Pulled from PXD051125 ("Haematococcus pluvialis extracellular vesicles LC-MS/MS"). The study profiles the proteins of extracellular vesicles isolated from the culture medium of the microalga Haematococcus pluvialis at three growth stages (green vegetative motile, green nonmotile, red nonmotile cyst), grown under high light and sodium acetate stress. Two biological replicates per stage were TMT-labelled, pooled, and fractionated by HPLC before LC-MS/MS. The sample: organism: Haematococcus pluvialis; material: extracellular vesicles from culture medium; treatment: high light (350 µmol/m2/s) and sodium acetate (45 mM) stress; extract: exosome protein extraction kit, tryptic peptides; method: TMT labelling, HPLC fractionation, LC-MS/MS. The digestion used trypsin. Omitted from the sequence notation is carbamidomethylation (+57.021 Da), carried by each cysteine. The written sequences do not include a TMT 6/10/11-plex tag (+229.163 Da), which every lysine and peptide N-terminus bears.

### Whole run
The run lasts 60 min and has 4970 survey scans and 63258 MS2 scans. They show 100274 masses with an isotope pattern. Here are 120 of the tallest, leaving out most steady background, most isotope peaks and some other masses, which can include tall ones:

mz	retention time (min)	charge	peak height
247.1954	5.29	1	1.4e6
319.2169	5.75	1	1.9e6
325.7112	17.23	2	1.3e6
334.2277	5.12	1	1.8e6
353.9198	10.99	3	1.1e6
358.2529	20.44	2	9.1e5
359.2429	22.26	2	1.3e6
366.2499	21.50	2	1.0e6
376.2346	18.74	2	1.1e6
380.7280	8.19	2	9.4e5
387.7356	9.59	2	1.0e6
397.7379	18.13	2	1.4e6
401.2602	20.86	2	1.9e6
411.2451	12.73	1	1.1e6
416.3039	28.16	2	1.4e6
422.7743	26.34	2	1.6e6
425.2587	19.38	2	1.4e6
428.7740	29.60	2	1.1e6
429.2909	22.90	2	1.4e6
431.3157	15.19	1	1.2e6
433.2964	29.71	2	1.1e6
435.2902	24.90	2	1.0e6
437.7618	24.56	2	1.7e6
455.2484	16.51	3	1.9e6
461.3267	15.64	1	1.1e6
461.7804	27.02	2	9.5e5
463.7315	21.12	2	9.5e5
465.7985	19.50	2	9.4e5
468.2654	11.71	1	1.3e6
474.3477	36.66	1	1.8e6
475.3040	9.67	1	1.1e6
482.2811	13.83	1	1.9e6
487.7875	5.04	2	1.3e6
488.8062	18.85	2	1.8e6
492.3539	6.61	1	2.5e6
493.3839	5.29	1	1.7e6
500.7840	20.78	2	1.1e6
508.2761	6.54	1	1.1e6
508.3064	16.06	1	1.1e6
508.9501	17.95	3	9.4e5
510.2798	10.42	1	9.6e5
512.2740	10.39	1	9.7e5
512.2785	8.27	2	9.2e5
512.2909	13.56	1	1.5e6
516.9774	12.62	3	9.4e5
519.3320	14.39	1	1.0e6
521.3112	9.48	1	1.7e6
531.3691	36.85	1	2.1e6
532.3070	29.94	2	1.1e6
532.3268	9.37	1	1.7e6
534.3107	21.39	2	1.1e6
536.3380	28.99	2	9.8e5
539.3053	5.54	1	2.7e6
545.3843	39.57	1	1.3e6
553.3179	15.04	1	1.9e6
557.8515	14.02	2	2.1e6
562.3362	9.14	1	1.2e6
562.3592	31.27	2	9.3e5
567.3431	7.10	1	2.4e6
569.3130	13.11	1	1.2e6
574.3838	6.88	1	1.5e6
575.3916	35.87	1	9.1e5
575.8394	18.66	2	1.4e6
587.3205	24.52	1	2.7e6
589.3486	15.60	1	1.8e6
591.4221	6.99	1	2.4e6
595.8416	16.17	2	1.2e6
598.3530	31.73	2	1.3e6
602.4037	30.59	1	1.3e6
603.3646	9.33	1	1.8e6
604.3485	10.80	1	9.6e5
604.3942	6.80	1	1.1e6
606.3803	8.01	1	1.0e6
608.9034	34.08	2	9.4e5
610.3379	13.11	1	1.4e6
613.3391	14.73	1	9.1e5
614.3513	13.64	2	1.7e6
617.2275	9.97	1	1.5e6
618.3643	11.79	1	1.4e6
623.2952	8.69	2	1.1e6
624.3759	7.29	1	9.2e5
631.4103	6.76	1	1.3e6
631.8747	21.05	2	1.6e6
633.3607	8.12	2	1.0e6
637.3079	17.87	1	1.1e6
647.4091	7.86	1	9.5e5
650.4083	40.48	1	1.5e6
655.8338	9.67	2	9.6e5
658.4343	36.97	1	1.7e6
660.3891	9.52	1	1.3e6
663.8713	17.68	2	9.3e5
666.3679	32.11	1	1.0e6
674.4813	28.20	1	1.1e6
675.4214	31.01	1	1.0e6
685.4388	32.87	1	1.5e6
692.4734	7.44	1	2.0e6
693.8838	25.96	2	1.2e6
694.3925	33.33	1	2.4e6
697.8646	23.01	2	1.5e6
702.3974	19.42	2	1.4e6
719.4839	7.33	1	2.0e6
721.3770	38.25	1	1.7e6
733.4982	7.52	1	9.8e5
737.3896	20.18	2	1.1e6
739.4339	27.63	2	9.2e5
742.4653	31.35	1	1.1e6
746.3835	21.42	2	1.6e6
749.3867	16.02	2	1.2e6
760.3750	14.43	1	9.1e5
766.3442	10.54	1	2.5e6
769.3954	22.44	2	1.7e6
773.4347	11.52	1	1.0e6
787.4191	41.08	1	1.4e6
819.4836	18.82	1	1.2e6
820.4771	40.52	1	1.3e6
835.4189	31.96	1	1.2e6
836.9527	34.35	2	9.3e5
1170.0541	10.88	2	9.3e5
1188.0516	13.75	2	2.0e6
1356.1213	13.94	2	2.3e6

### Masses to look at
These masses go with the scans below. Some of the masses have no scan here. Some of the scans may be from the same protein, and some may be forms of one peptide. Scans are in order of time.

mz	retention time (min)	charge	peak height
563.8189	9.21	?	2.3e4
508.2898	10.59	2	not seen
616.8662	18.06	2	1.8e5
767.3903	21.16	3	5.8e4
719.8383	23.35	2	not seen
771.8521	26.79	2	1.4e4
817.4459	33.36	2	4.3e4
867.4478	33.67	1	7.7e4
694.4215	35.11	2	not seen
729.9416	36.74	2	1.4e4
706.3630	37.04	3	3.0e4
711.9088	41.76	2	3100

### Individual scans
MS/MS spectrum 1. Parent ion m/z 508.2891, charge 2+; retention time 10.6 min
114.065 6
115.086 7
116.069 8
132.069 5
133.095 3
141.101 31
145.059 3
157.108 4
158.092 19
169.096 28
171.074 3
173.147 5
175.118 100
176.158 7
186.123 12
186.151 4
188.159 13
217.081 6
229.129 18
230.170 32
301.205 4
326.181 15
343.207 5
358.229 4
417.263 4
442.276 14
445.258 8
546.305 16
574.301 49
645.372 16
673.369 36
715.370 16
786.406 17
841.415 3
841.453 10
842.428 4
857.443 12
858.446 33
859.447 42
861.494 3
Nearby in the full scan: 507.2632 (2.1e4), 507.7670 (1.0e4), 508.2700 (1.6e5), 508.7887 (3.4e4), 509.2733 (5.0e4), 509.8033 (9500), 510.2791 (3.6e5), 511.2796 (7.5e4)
Proposed sequence: AGSEVPAR
Certainty: very strong
Source protein: Cysteine peptidase 3 (A0A8K1NY12, Haematococcus lacustris)
Fragment matches: 175.118 [y1] | 574.301 [b4] | 673.369 [b5] | 230.170 [tag ion] | 141.101 [PA-CO internal] | 169.096 [PA internal] | 158.092 [y1-NH3] | 229.129 [y2-NH3] | 645.372 [a5] | 715.370 [y7] | 546.305 [a4] | 326.181 [y3-NH3] | 442.276 [y4] | 841.453 [b7] | 445.258 [b3] | 217.081 [SE internal] | 343.207 [y3] | 301.205 [b1] | 417.263 [a3] | 157.108 [y1-H2O] | 358.229 [b2] | 145.059 [GS internal]

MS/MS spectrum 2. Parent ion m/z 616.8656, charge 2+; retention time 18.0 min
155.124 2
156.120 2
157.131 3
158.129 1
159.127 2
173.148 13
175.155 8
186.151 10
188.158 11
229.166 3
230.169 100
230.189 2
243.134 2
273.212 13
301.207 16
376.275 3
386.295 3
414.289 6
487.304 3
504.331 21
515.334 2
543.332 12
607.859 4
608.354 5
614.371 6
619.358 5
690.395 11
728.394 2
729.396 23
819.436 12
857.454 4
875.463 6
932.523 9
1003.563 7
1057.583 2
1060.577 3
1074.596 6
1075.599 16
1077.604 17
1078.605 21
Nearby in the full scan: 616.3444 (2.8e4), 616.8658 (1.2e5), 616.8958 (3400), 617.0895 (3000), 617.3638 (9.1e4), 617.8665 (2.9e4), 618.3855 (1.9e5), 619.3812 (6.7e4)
Proposed sequence: AIEADQK
Certainty: very strong
Source protein: Cysteine peptidase 3 (A0A8K1NY12, Haematococcus lacustris)
Fragment matches: 230.169 [tag ion] | 729.396 [b5] | 504.331 [y2] | 301.207 [b1] | 273.212 [a1] | 819.436 [y5] | 543.332 [b3] | 690.395 [y4] | 932.523 [y6] | 414.289 [b2] | 614.371 [b4] | 619.358 [y3] | 608.354 [p-NH3++] | 857.454 [b6] | 607.859 [p-H2O++] | 376.275 [y1] | 487.304 [y2-NH3] | 386.295 [a2] | 515.334 [a3]

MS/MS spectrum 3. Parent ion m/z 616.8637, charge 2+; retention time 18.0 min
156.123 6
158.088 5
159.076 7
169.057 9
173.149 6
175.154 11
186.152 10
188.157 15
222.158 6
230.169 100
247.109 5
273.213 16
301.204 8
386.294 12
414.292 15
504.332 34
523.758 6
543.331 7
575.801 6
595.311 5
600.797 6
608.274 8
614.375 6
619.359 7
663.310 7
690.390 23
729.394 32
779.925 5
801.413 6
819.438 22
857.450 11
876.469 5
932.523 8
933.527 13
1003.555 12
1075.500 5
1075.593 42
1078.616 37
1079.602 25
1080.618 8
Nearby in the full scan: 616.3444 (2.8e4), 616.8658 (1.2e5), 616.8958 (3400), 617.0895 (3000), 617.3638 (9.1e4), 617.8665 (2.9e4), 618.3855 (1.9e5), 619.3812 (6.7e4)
The same precursor as scan 2 and at about the same time. The peaks in common include that scan's b4, b5, b6, y2, y3, y4, y5 and y6.
Proposed sequence: AIEADQK
Certainty: very strong
Source protein: Cysteine peptidase 3 (A0A8K1NY12, Haematococcus lacustris)
Fragment matches: 230.169 [tag ion] | 504.332 [y2] | 729.394 [b5] | 690.390 [y4] | 819.438 [y5] | 273.213 [a1] | 414.292 [b2] | 386.294 [a2] | 857.450 [b6] | 301.204 [b1] | 932.523 [y6] | 543.331 [b3] | 619.359 [y3] | 614.375 [b4]

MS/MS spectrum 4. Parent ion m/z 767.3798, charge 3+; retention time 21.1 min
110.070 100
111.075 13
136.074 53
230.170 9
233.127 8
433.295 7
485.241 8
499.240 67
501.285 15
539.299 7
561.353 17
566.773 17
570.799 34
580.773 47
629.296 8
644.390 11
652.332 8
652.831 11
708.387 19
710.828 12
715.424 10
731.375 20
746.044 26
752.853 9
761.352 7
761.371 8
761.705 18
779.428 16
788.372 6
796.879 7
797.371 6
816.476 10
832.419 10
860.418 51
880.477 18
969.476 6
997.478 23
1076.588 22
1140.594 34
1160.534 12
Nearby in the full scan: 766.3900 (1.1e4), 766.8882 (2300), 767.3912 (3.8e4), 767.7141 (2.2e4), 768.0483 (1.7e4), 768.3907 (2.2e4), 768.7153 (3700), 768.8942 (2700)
Proposed sequence: GVDTEEHYPYTAM(+15.99)QGK
Certainty: very strong
Source protein: Cysteine peptidase 3 (A0A8K1NY12, Haematococcus lacustris)
Fragment matches: 110.070 [imm H] | 499.240 [b7++] | 136.074 [imm Y] | 860.418 [b6] | 580.773 [b8++] | 1140.594 [y8] | 570.799 [y8++] | 746.044 [p-CH4SO+++] | 997.478 [b7] | 1076.588 [y8-CH4SO] | 731.375 [b5] | 708.387 [y4] | 880.477 [y6] | 761.705 [p-NH3+++] | 561.353 [y3] | 779.428 [y5] | 501.285 [b3] | 111.075 [imm H isotope] | 710.828 [b10++] | 1160.534 [b8] | 644.390 [y4-CH4SO] | 652.831 [y9++ isotope] | 816.476 [y6-CH4SO] | 832.419 [a6] | 715.424 [y5-CH4SO] | 230.170 [tag ion] | 652.332 [y9++] | 761.371 [p-H2O+++] | 629.296 [b9++] | 433.295 [y2] | 761.352 [b11++] | 796.879 [b12++] | 969.476 [a7]

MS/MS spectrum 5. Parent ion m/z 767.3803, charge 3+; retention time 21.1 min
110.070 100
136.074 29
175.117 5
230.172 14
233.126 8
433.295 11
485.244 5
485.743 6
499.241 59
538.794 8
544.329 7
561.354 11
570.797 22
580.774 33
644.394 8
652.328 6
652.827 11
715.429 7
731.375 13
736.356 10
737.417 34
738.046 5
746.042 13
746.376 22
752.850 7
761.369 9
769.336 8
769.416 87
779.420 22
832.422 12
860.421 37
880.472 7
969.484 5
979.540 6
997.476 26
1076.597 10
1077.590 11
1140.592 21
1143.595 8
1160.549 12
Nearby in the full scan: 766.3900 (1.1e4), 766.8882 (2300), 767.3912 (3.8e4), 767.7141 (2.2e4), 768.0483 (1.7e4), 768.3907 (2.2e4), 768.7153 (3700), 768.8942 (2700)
Same precursor as scan 4 and at about the same time. The peaks in common include scan 4's b8++, y2, y3, y5, y6, y8, y8++ and y9++.
Proposed sequence: GVDTEEHYPYTAM(+15.99)QGK
Certainty: very strong
Source protein: Cysteine peptidase 3 (A0A8K1NY12, Haematococcus lacustris)
Fragment matches: 110.070 [imm H] | 499.241 [b7++] | 860.421 [b6] | 580.774 [b8++] | 136.074 [imm Y] | 997.476 [b7] | 746.376 [p-CH4SO+++ isotope] | 570.797 [y8++] | 779.420 [y5] | 1140.592 [y8] | 746.042 [p-CH4SO+++] | 731.375 [b5] | 1160.549 [b8] | 832.422 [a6] | 561.354 [y3] | 433.295 [y2] | 1076.597 [y8-CH4SO] | 644.394 [y4-CH4SO] | 544.329 [y3-NH3] | 715.429 [y5-CH4SO] | 880.472 [y6] | 652.328 [y9++] | 979.540 [y7-CH4SO] | 969.484 [a7]

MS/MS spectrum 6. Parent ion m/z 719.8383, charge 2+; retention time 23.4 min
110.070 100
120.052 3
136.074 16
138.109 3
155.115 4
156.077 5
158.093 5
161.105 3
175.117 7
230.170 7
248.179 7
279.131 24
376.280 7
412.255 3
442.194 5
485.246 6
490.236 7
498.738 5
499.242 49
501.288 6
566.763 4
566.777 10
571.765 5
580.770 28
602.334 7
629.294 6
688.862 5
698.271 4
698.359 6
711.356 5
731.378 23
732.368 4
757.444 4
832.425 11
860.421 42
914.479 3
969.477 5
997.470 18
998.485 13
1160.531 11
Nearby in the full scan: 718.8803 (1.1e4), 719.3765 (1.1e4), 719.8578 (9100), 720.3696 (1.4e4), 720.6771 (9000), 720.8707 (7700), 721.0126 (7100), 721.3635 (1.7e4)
Compared with scan 4, the neutral mass is about 861.46 Da lighter. Recurring here: that scan's b3, b5, b6, b7, b7++, b8, b8++ and b9++. Shifted by that mass: that scan's y8 to 279.131 (y2 here).
Proposed sequence: GVDTEEHYPY
Certainty: very strong
Source protein: Cysteine peptidase 3 (A0A8K1NY12, Haematococcus lacustris)
Fragment matches: 110.070 [imm H] | 499.242 [b7++] | 860.421 [b6] | 580.770 [b8++] | 279.131 [y2] | 731.378 [b5] | 997.470 [b7] | 136.074 [imm Y] | 1160.531 [b8] | 230.170 [tag ion] | 490.236 [b7-H2O++] | 602.334 [b4] | 629.294 [b9++] | 501.288 [b3] | 969.477 [a7] | 571.765 [b8-H2O++] | 442.194 [y3]

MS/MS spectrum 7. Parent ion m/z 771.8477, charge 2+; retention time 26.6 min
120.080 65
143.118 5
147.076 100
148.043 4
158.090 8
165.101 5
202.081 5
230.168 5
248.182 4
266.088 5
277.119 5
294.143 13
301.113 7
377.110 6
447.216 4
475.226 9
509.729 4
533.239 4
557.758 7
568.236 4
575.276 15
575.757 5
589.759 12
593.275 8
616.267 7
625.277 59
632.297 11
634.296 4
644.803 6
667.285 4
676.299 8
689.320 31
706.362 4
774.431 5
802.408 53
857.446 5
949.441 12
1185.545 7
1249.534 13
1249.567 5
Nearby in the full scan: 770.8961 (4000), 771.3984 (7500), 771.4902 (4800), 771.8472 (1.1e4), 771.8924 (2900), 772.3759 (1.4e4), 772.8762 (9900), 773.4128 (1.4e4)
Proposed sequence: GCQGGLM(+15.99)DNAFQ
Certainty: very strong
Source protein: Cysteine peptidase 3 (A0A8K1NY12, Haematococcus lacustris)
Fragment matches: 147.076 [y1] | 120.080 [imm F] | 802.408 [b6] | 689.320 [b5] | 575.276 [b3] | 294.143 [y2] | 1249.534 [b10] | 949.441 [b7] | 632.297 [b4] | 1185.545 [b10-CH4SO] | 301.113 [DNA internal] | 377.110 [M(+15.99)DN internal] | 230.168 [tag ion] | 277.119 [y2-NH3] | 447.216 [b2]

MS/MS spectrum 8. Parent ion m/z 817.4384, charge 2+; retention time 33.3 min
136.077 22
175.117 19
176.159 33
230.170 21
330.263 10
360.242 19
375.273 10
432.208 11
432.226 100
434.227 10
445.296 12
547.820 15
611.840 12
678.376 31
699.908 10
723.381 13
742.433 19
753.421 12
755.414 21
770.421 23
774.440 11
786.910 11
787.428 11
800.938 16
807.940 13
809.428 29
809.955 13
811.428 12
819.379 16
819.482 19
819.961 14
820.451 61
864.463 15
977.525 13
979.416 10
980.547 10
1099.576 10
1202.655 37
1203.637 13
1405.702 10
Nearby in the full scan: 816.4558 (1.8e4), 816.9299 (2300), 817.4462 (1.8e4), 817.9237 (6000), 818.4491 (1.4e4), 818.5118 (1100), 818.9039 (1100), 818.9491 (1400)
Proposed sequence: SDPQLWAACK
Certainty: strong
Source protein: Golgi apparatus protein 1 (HaLaN_20773, A0A699ZWZ7, Haematococcus lacustris)
Fragment matches: 432.226 [b2] | 1202.655 [y8] | 678.376 [y4] | 770.421 [b5] | 230.170 [tag ion] | 864.463 [y5] | 977.525 [y6]

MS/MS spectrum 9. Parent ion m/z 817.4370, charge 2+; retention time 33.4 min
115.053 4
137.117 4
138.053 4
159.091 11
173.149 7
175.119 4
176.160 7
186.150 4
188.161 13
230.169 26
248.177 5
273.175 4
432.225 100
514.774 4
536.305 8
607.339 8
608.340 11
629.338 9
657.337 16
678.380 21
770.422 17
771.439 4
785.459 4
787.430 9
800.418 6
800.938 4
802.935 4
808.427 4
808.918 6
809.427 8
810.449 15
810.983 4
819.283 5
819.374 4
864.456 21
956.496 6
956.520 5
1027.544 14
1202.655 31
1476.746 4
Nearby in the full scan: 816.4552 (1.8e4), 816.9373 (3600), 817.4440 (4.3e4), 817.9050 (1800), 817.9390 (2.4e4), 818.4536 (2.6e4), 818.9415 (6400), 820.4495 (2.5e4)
Same precursor as scan 8 and at about the same time. Shared peaks include scan 8's b2, b5, y4, y5 and y8.
Proposed sequence: SDPQLWAACK
Certainty: very strong
Source protein: Golgi apparatus protein 1 (HaLaN_20773, A0A699ZWZ7, Haematococcus lacustris)
Fragment matches: 432.225 [b2] | 1202.655 [y8] | 230.169 [tag ion] | 864.456 [y5] | 678.380 [y4] | 770.422 [b5] | 657.337 [b4] | 1027.544 [b7] | 159.091 [imm W] | 536.305 [y2] | 809.427 [p-NH3++ isotope] | 607.339 [y3] | 956.496 [b6] | 808.918 [p-NH3++] | 808.427 [p-H2O++]

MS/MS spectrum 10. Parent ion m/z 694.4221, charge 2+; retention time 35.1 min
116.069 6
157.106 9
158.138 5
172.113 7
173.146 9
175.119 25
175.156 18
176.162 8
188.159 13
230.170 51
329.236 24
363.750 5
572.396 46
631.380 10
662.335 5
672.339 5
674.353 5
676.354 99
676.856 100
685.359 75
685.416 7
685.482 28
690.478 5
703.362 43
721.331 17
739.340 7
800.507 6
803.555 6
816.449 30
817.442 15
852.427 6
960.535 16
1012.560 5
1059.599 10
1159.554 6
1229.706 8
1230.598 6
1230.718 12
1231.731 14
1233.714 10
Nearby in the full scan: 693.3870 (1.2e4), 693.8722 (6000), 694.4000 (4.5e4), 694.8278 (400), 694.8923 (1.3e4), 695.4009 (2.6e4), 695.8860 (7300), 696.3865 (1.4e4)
Proposed sequence: VVCDIPVK
Certainty: strong
Source protein: proton-translocating NAD(P)(+) transhydrogenase (HaLaN_23373, A0A699ZZW1, Haematococcus lacustris)
Fragment matches: 685.359 [b4-H2O] | 230.170 [tag ion] | 572.396 [y3] | 703.362 [b4] | 816.449 [b5] | 685.482 [y4] | 329.236 [b1] | 960.535 [y6] | 1059.599 [y7] | 685.416 [p-H2O++] | 800.507 [y5] | 1012.560 [b7]

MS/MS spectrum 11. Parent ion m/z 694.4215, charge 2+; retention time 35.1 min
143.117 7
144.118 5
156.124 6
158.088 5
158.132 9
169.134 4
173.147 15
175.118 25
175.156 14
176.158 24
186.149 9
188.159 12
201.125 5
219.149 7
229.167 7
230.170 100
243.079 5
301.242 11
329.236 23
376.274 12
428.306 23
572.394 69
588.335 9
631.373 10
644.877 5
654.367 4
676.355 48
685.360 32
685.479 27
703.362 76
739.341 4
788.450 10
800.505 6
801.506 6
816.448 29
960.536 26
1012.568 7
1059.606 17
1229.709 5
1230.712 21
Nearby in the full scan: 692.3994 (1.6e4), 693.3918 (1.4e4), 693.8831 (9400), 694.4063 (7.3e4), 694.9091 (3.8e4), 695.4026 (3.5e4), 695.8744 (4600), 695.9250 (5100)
Same precursor as scan 10 and at about the same time. The peaks in common include scan 10's b4, b5, b7, y3, y4, y5, y6 and y7.
Proposed sequence: VVCDIPVK
Certainty: strong
Source protein: proton-translocating NAD(P)(+) transhydrogenase (HaLaN_23373, A0A699ZZW1, Haematococcus lacustris)
Fragment matches: 230.170 [tag ion] | 703.362 [b4] | 572.394 [y3] | 816.448 [b5] | 685.479 [y4] | 960.536 [y6] | 329.236 [b1] | 428.306 [b2] | 1059.606 [y7] | 376.274 [y1] | 301.242 [a1] | 788.450 [a5] | 588.335 [b3] | 1012.568 [b7] | 801.506 [y5 isotope] | 800.505 [y5]

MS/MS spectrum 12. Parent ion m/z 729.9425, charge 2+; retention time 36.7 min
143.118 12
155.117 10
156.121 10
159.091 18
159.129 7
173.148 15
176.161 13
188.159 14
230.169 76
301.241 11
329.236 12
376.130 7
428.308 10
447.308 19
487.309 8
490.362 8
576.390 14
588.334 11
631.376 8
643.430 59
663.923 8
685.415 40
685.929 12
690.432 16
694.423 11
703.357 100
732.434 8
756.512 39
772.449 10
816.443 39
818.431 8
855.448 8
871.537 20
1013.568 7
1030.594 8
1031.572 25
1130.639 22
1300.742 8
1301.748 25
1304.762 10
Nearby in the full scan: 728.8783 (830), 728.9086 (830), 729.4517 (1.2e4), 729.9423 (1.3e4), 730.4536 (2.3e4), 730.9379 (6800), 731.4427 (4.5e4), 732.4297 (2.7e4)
Against scan 10, this peptide measures about 71.04 Da heavier. The peaks in common include scan 10's b1, b4 and b5. Moved by the same mass: scan 10's y3 to 643.430 (y4 here), y4 to 756.512 (y5 here), y5 to 871.537 (y6 here), y6 to 1031.572 (y7 here), y7 to 1130.639 (y8 here).
Proposed sequence: VVCDIPVKA
Certainty: very strong
Source protein: proton-translocating NAD(P)(+) transhydrogenase (HaLaN_23373, A0A699ZZW1, Haematococcus lacustris)
Fragment matches: 703.357 [b4] | 230.169 [tag ion] | 643.430 [y4] | 685.415 [b8++] | 816.443 [b5] | 756.512 [y5] | 1031.572 [y7] | 1130.639 [y8] | 871.537 [y6] | 447.308 [y2] | 329.236 [b1] | 301.241 [a1] | 588.334 [b3] | 428.308 [b2] | 1013.568 [y7-H2O]

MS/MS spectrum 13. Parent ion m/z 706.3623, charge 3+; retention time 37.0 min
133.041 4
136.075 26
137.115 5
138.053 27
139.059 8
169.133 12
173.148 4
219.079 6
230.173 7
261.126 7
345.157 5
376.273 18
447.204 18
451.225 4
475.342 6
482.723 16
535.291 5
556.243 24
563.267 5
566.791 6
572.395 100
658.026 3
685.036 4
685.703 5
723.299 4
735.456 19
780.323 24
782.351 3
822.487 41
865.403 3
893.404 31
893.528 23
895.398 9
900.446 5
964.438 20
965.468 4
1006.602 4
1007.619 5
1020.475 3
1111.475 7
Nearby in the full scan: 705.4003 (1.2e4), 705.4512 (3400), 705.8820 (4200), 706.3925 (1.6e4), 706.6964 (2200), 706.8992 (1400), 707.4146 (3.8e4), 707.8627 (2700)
Proposed sequence: EGM(+15.99)CGIAM(+15.99)IASYPVK
Certainty: very strong
Source protein: Cysteine peptidase 3 (A0A8K1NY12, Haematococcus lacustris)
Fragment matches: 572.395 [y3] | 822.487 [y5] | 893.404 [b6] | 136.075 [imm Y] | 780.323 [b5] | 893.528 [y6] | 964.438 [b7] | 735.456 [y4] | 376.273 [y1] | 1111.475 [b8] | 261.126 [M(+15.99)I internal] | 219.079 [AM(+15.99) internal] | 475.342 [y2] | 900.446 [b7-CH4SO] | 563.267 [b3] | 1006.602 [y7] | 723.299 [b4] | 133.041 [imm C(cam)] | 865.403 [a6]

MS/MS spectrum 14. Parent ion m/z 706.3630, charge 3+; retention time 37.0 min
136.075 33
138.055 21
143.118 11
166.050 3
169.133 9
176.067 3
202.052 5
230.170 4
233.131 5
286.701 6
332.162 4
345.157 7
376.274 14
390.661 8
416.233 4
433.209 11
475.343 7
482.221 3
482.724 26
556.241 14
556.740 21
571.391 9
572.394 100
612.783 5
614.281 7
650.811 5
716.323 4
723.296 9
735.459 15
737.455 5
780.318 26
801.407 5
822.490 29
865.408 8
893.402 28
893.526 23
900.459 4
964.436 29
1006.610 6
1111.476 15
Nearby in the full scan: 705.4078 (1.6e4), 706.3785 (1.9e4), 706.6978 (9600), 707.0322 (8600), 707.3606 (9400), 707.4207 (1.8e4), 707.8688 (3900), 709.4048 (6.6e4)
The same precursor as scan 13 and at about the same time. Recurring here: scan 13's b8, y1, y2, y3, y4, y5, y6 and y7.
Proposed sequence: EGM(+15.99)CGIAM(+15.99)IASYPVK
Certainty: very strong
Source protein: Cysteine peptidase 3 (A0A8K1NY12, Haematococcus lacustris)
Fragment matches: 572.394 [y3] | 136.075 [imm Y] | 822.490 [y5] | 964.436 [b7] | 893.402 [b6] | 780.318 [b5] | 893.526 [y6] | 735.459 [y4] | 1111.476 [b8] | 376.274 [y1] | 723.296 [b4] | 865.408 [a6] | 475.343 [y2] | 286.701 [y3++] | 1006.610 [y7] | 230.170 [tag ion] | 416.233 [b2] | 716.323 [b5-CH4SO] | 332.162 [IAM(+15.99) internal]

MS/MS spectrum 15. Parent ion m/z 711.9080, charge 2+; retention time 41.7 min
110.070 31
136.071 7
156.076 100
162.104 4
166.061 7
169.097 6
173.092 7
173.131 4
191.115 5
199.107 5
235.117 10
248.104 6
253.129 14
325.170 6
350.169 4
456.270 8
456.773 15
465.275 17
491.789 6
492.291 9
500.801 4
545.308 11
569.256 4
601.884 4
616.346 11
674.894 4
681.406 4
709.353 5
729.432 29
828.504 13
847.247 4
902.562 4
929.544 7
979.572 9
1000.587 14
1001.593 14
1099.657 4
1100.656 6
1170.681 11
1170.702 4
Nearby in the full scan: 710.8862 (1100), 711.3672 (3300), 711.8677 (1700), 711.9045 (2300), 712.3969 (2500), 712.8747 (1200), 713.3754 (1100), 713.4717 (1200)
Proposed sequence: TVDALVTAVAPH
Certainty: very strong
Source protein: proton-translocating NAD(P)(+) transhydrogenase (HaLaN_23373, A0A699ZZW1, Haematococcus lacustris)
Fragment matches: 156.076 [y1] | 110.070 [imm H] | 729.432 [b5] | 1001.593 [b8 isotope] | 253.129 [y2] | 1000.587 [b8] | 828.504 [b6] | 545.308 [b3] | 616.346 [b4] | 235.117 [y2-H2O] | 173.092 [TA internal] | 929.544 [b7] | 169.097 [AP internal] | 1170.702 [b10] | 1099.657 [b9]

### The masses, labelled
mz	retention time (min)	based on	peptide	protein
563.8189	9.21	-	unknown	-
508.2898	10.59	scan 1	AGSEVPAR	Cysteine peptidase 3 (A0A8K1NY12)
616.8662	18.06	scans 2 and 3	AIEADQK	Cysteine peptidase 3 (A0A8K1NY12)
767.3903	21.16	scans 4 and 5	GVDTEEHYPYTAM(+15.99)QGK	Cysteine peptidase 3 (A0A8K1NY12)
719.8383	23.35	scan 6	GVDTEEHYPY	Cysteine peptidase 3 (A0A8K1NY12)
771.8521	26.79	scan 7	GCQGGLM(+15.99)DNAFQ	Cysteine peptidase 3 (A0A8K1NY12)
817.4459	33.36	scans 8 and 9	SDPQLWAACK	Golgi apparatus protein 1 (A0A699ZWZ7)
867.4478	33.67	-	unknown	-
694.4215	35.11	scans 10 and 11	VVCDIPVK	proton-translocating NAD(P)(+) transhydrogenase (A0A699ZZW1)
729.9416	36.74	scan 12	VVCDIPVKA	proton-translocating NAD(P)(+) transhydrogenase (A0A699ZZW1)
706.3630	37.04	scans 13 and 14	EGM(+15.99)CGIAM(+15.99)IASYPVK	Cysteine peptidase 3 (A0A8K1NY12)
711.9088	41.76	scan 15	TVDALVTAVAPH	proton-translocating NAD(P)(+) transhydrogenase (A0A699ZZW1)

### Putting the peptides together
- Scans 1, 2, 3, 4, 5, 6, 7, 13 and 14: 6 peptides of Cysteine peptidase 3 (A0A8K1NY12, Haematococcus lacustris). These scans cover residues 69-76, 212-223, 230-245, 284-290 and 354-368 of its 504 residues.
- Scans 10, 11, 12 and 15: 3 peptides of proton-translocating NAD(P)(+) transhydrogenase (HaLaN_23373, A0A699ZZW1, Haematococcus lacustris). These scans cover residues 46-57 and 60-68 of its 68 residues.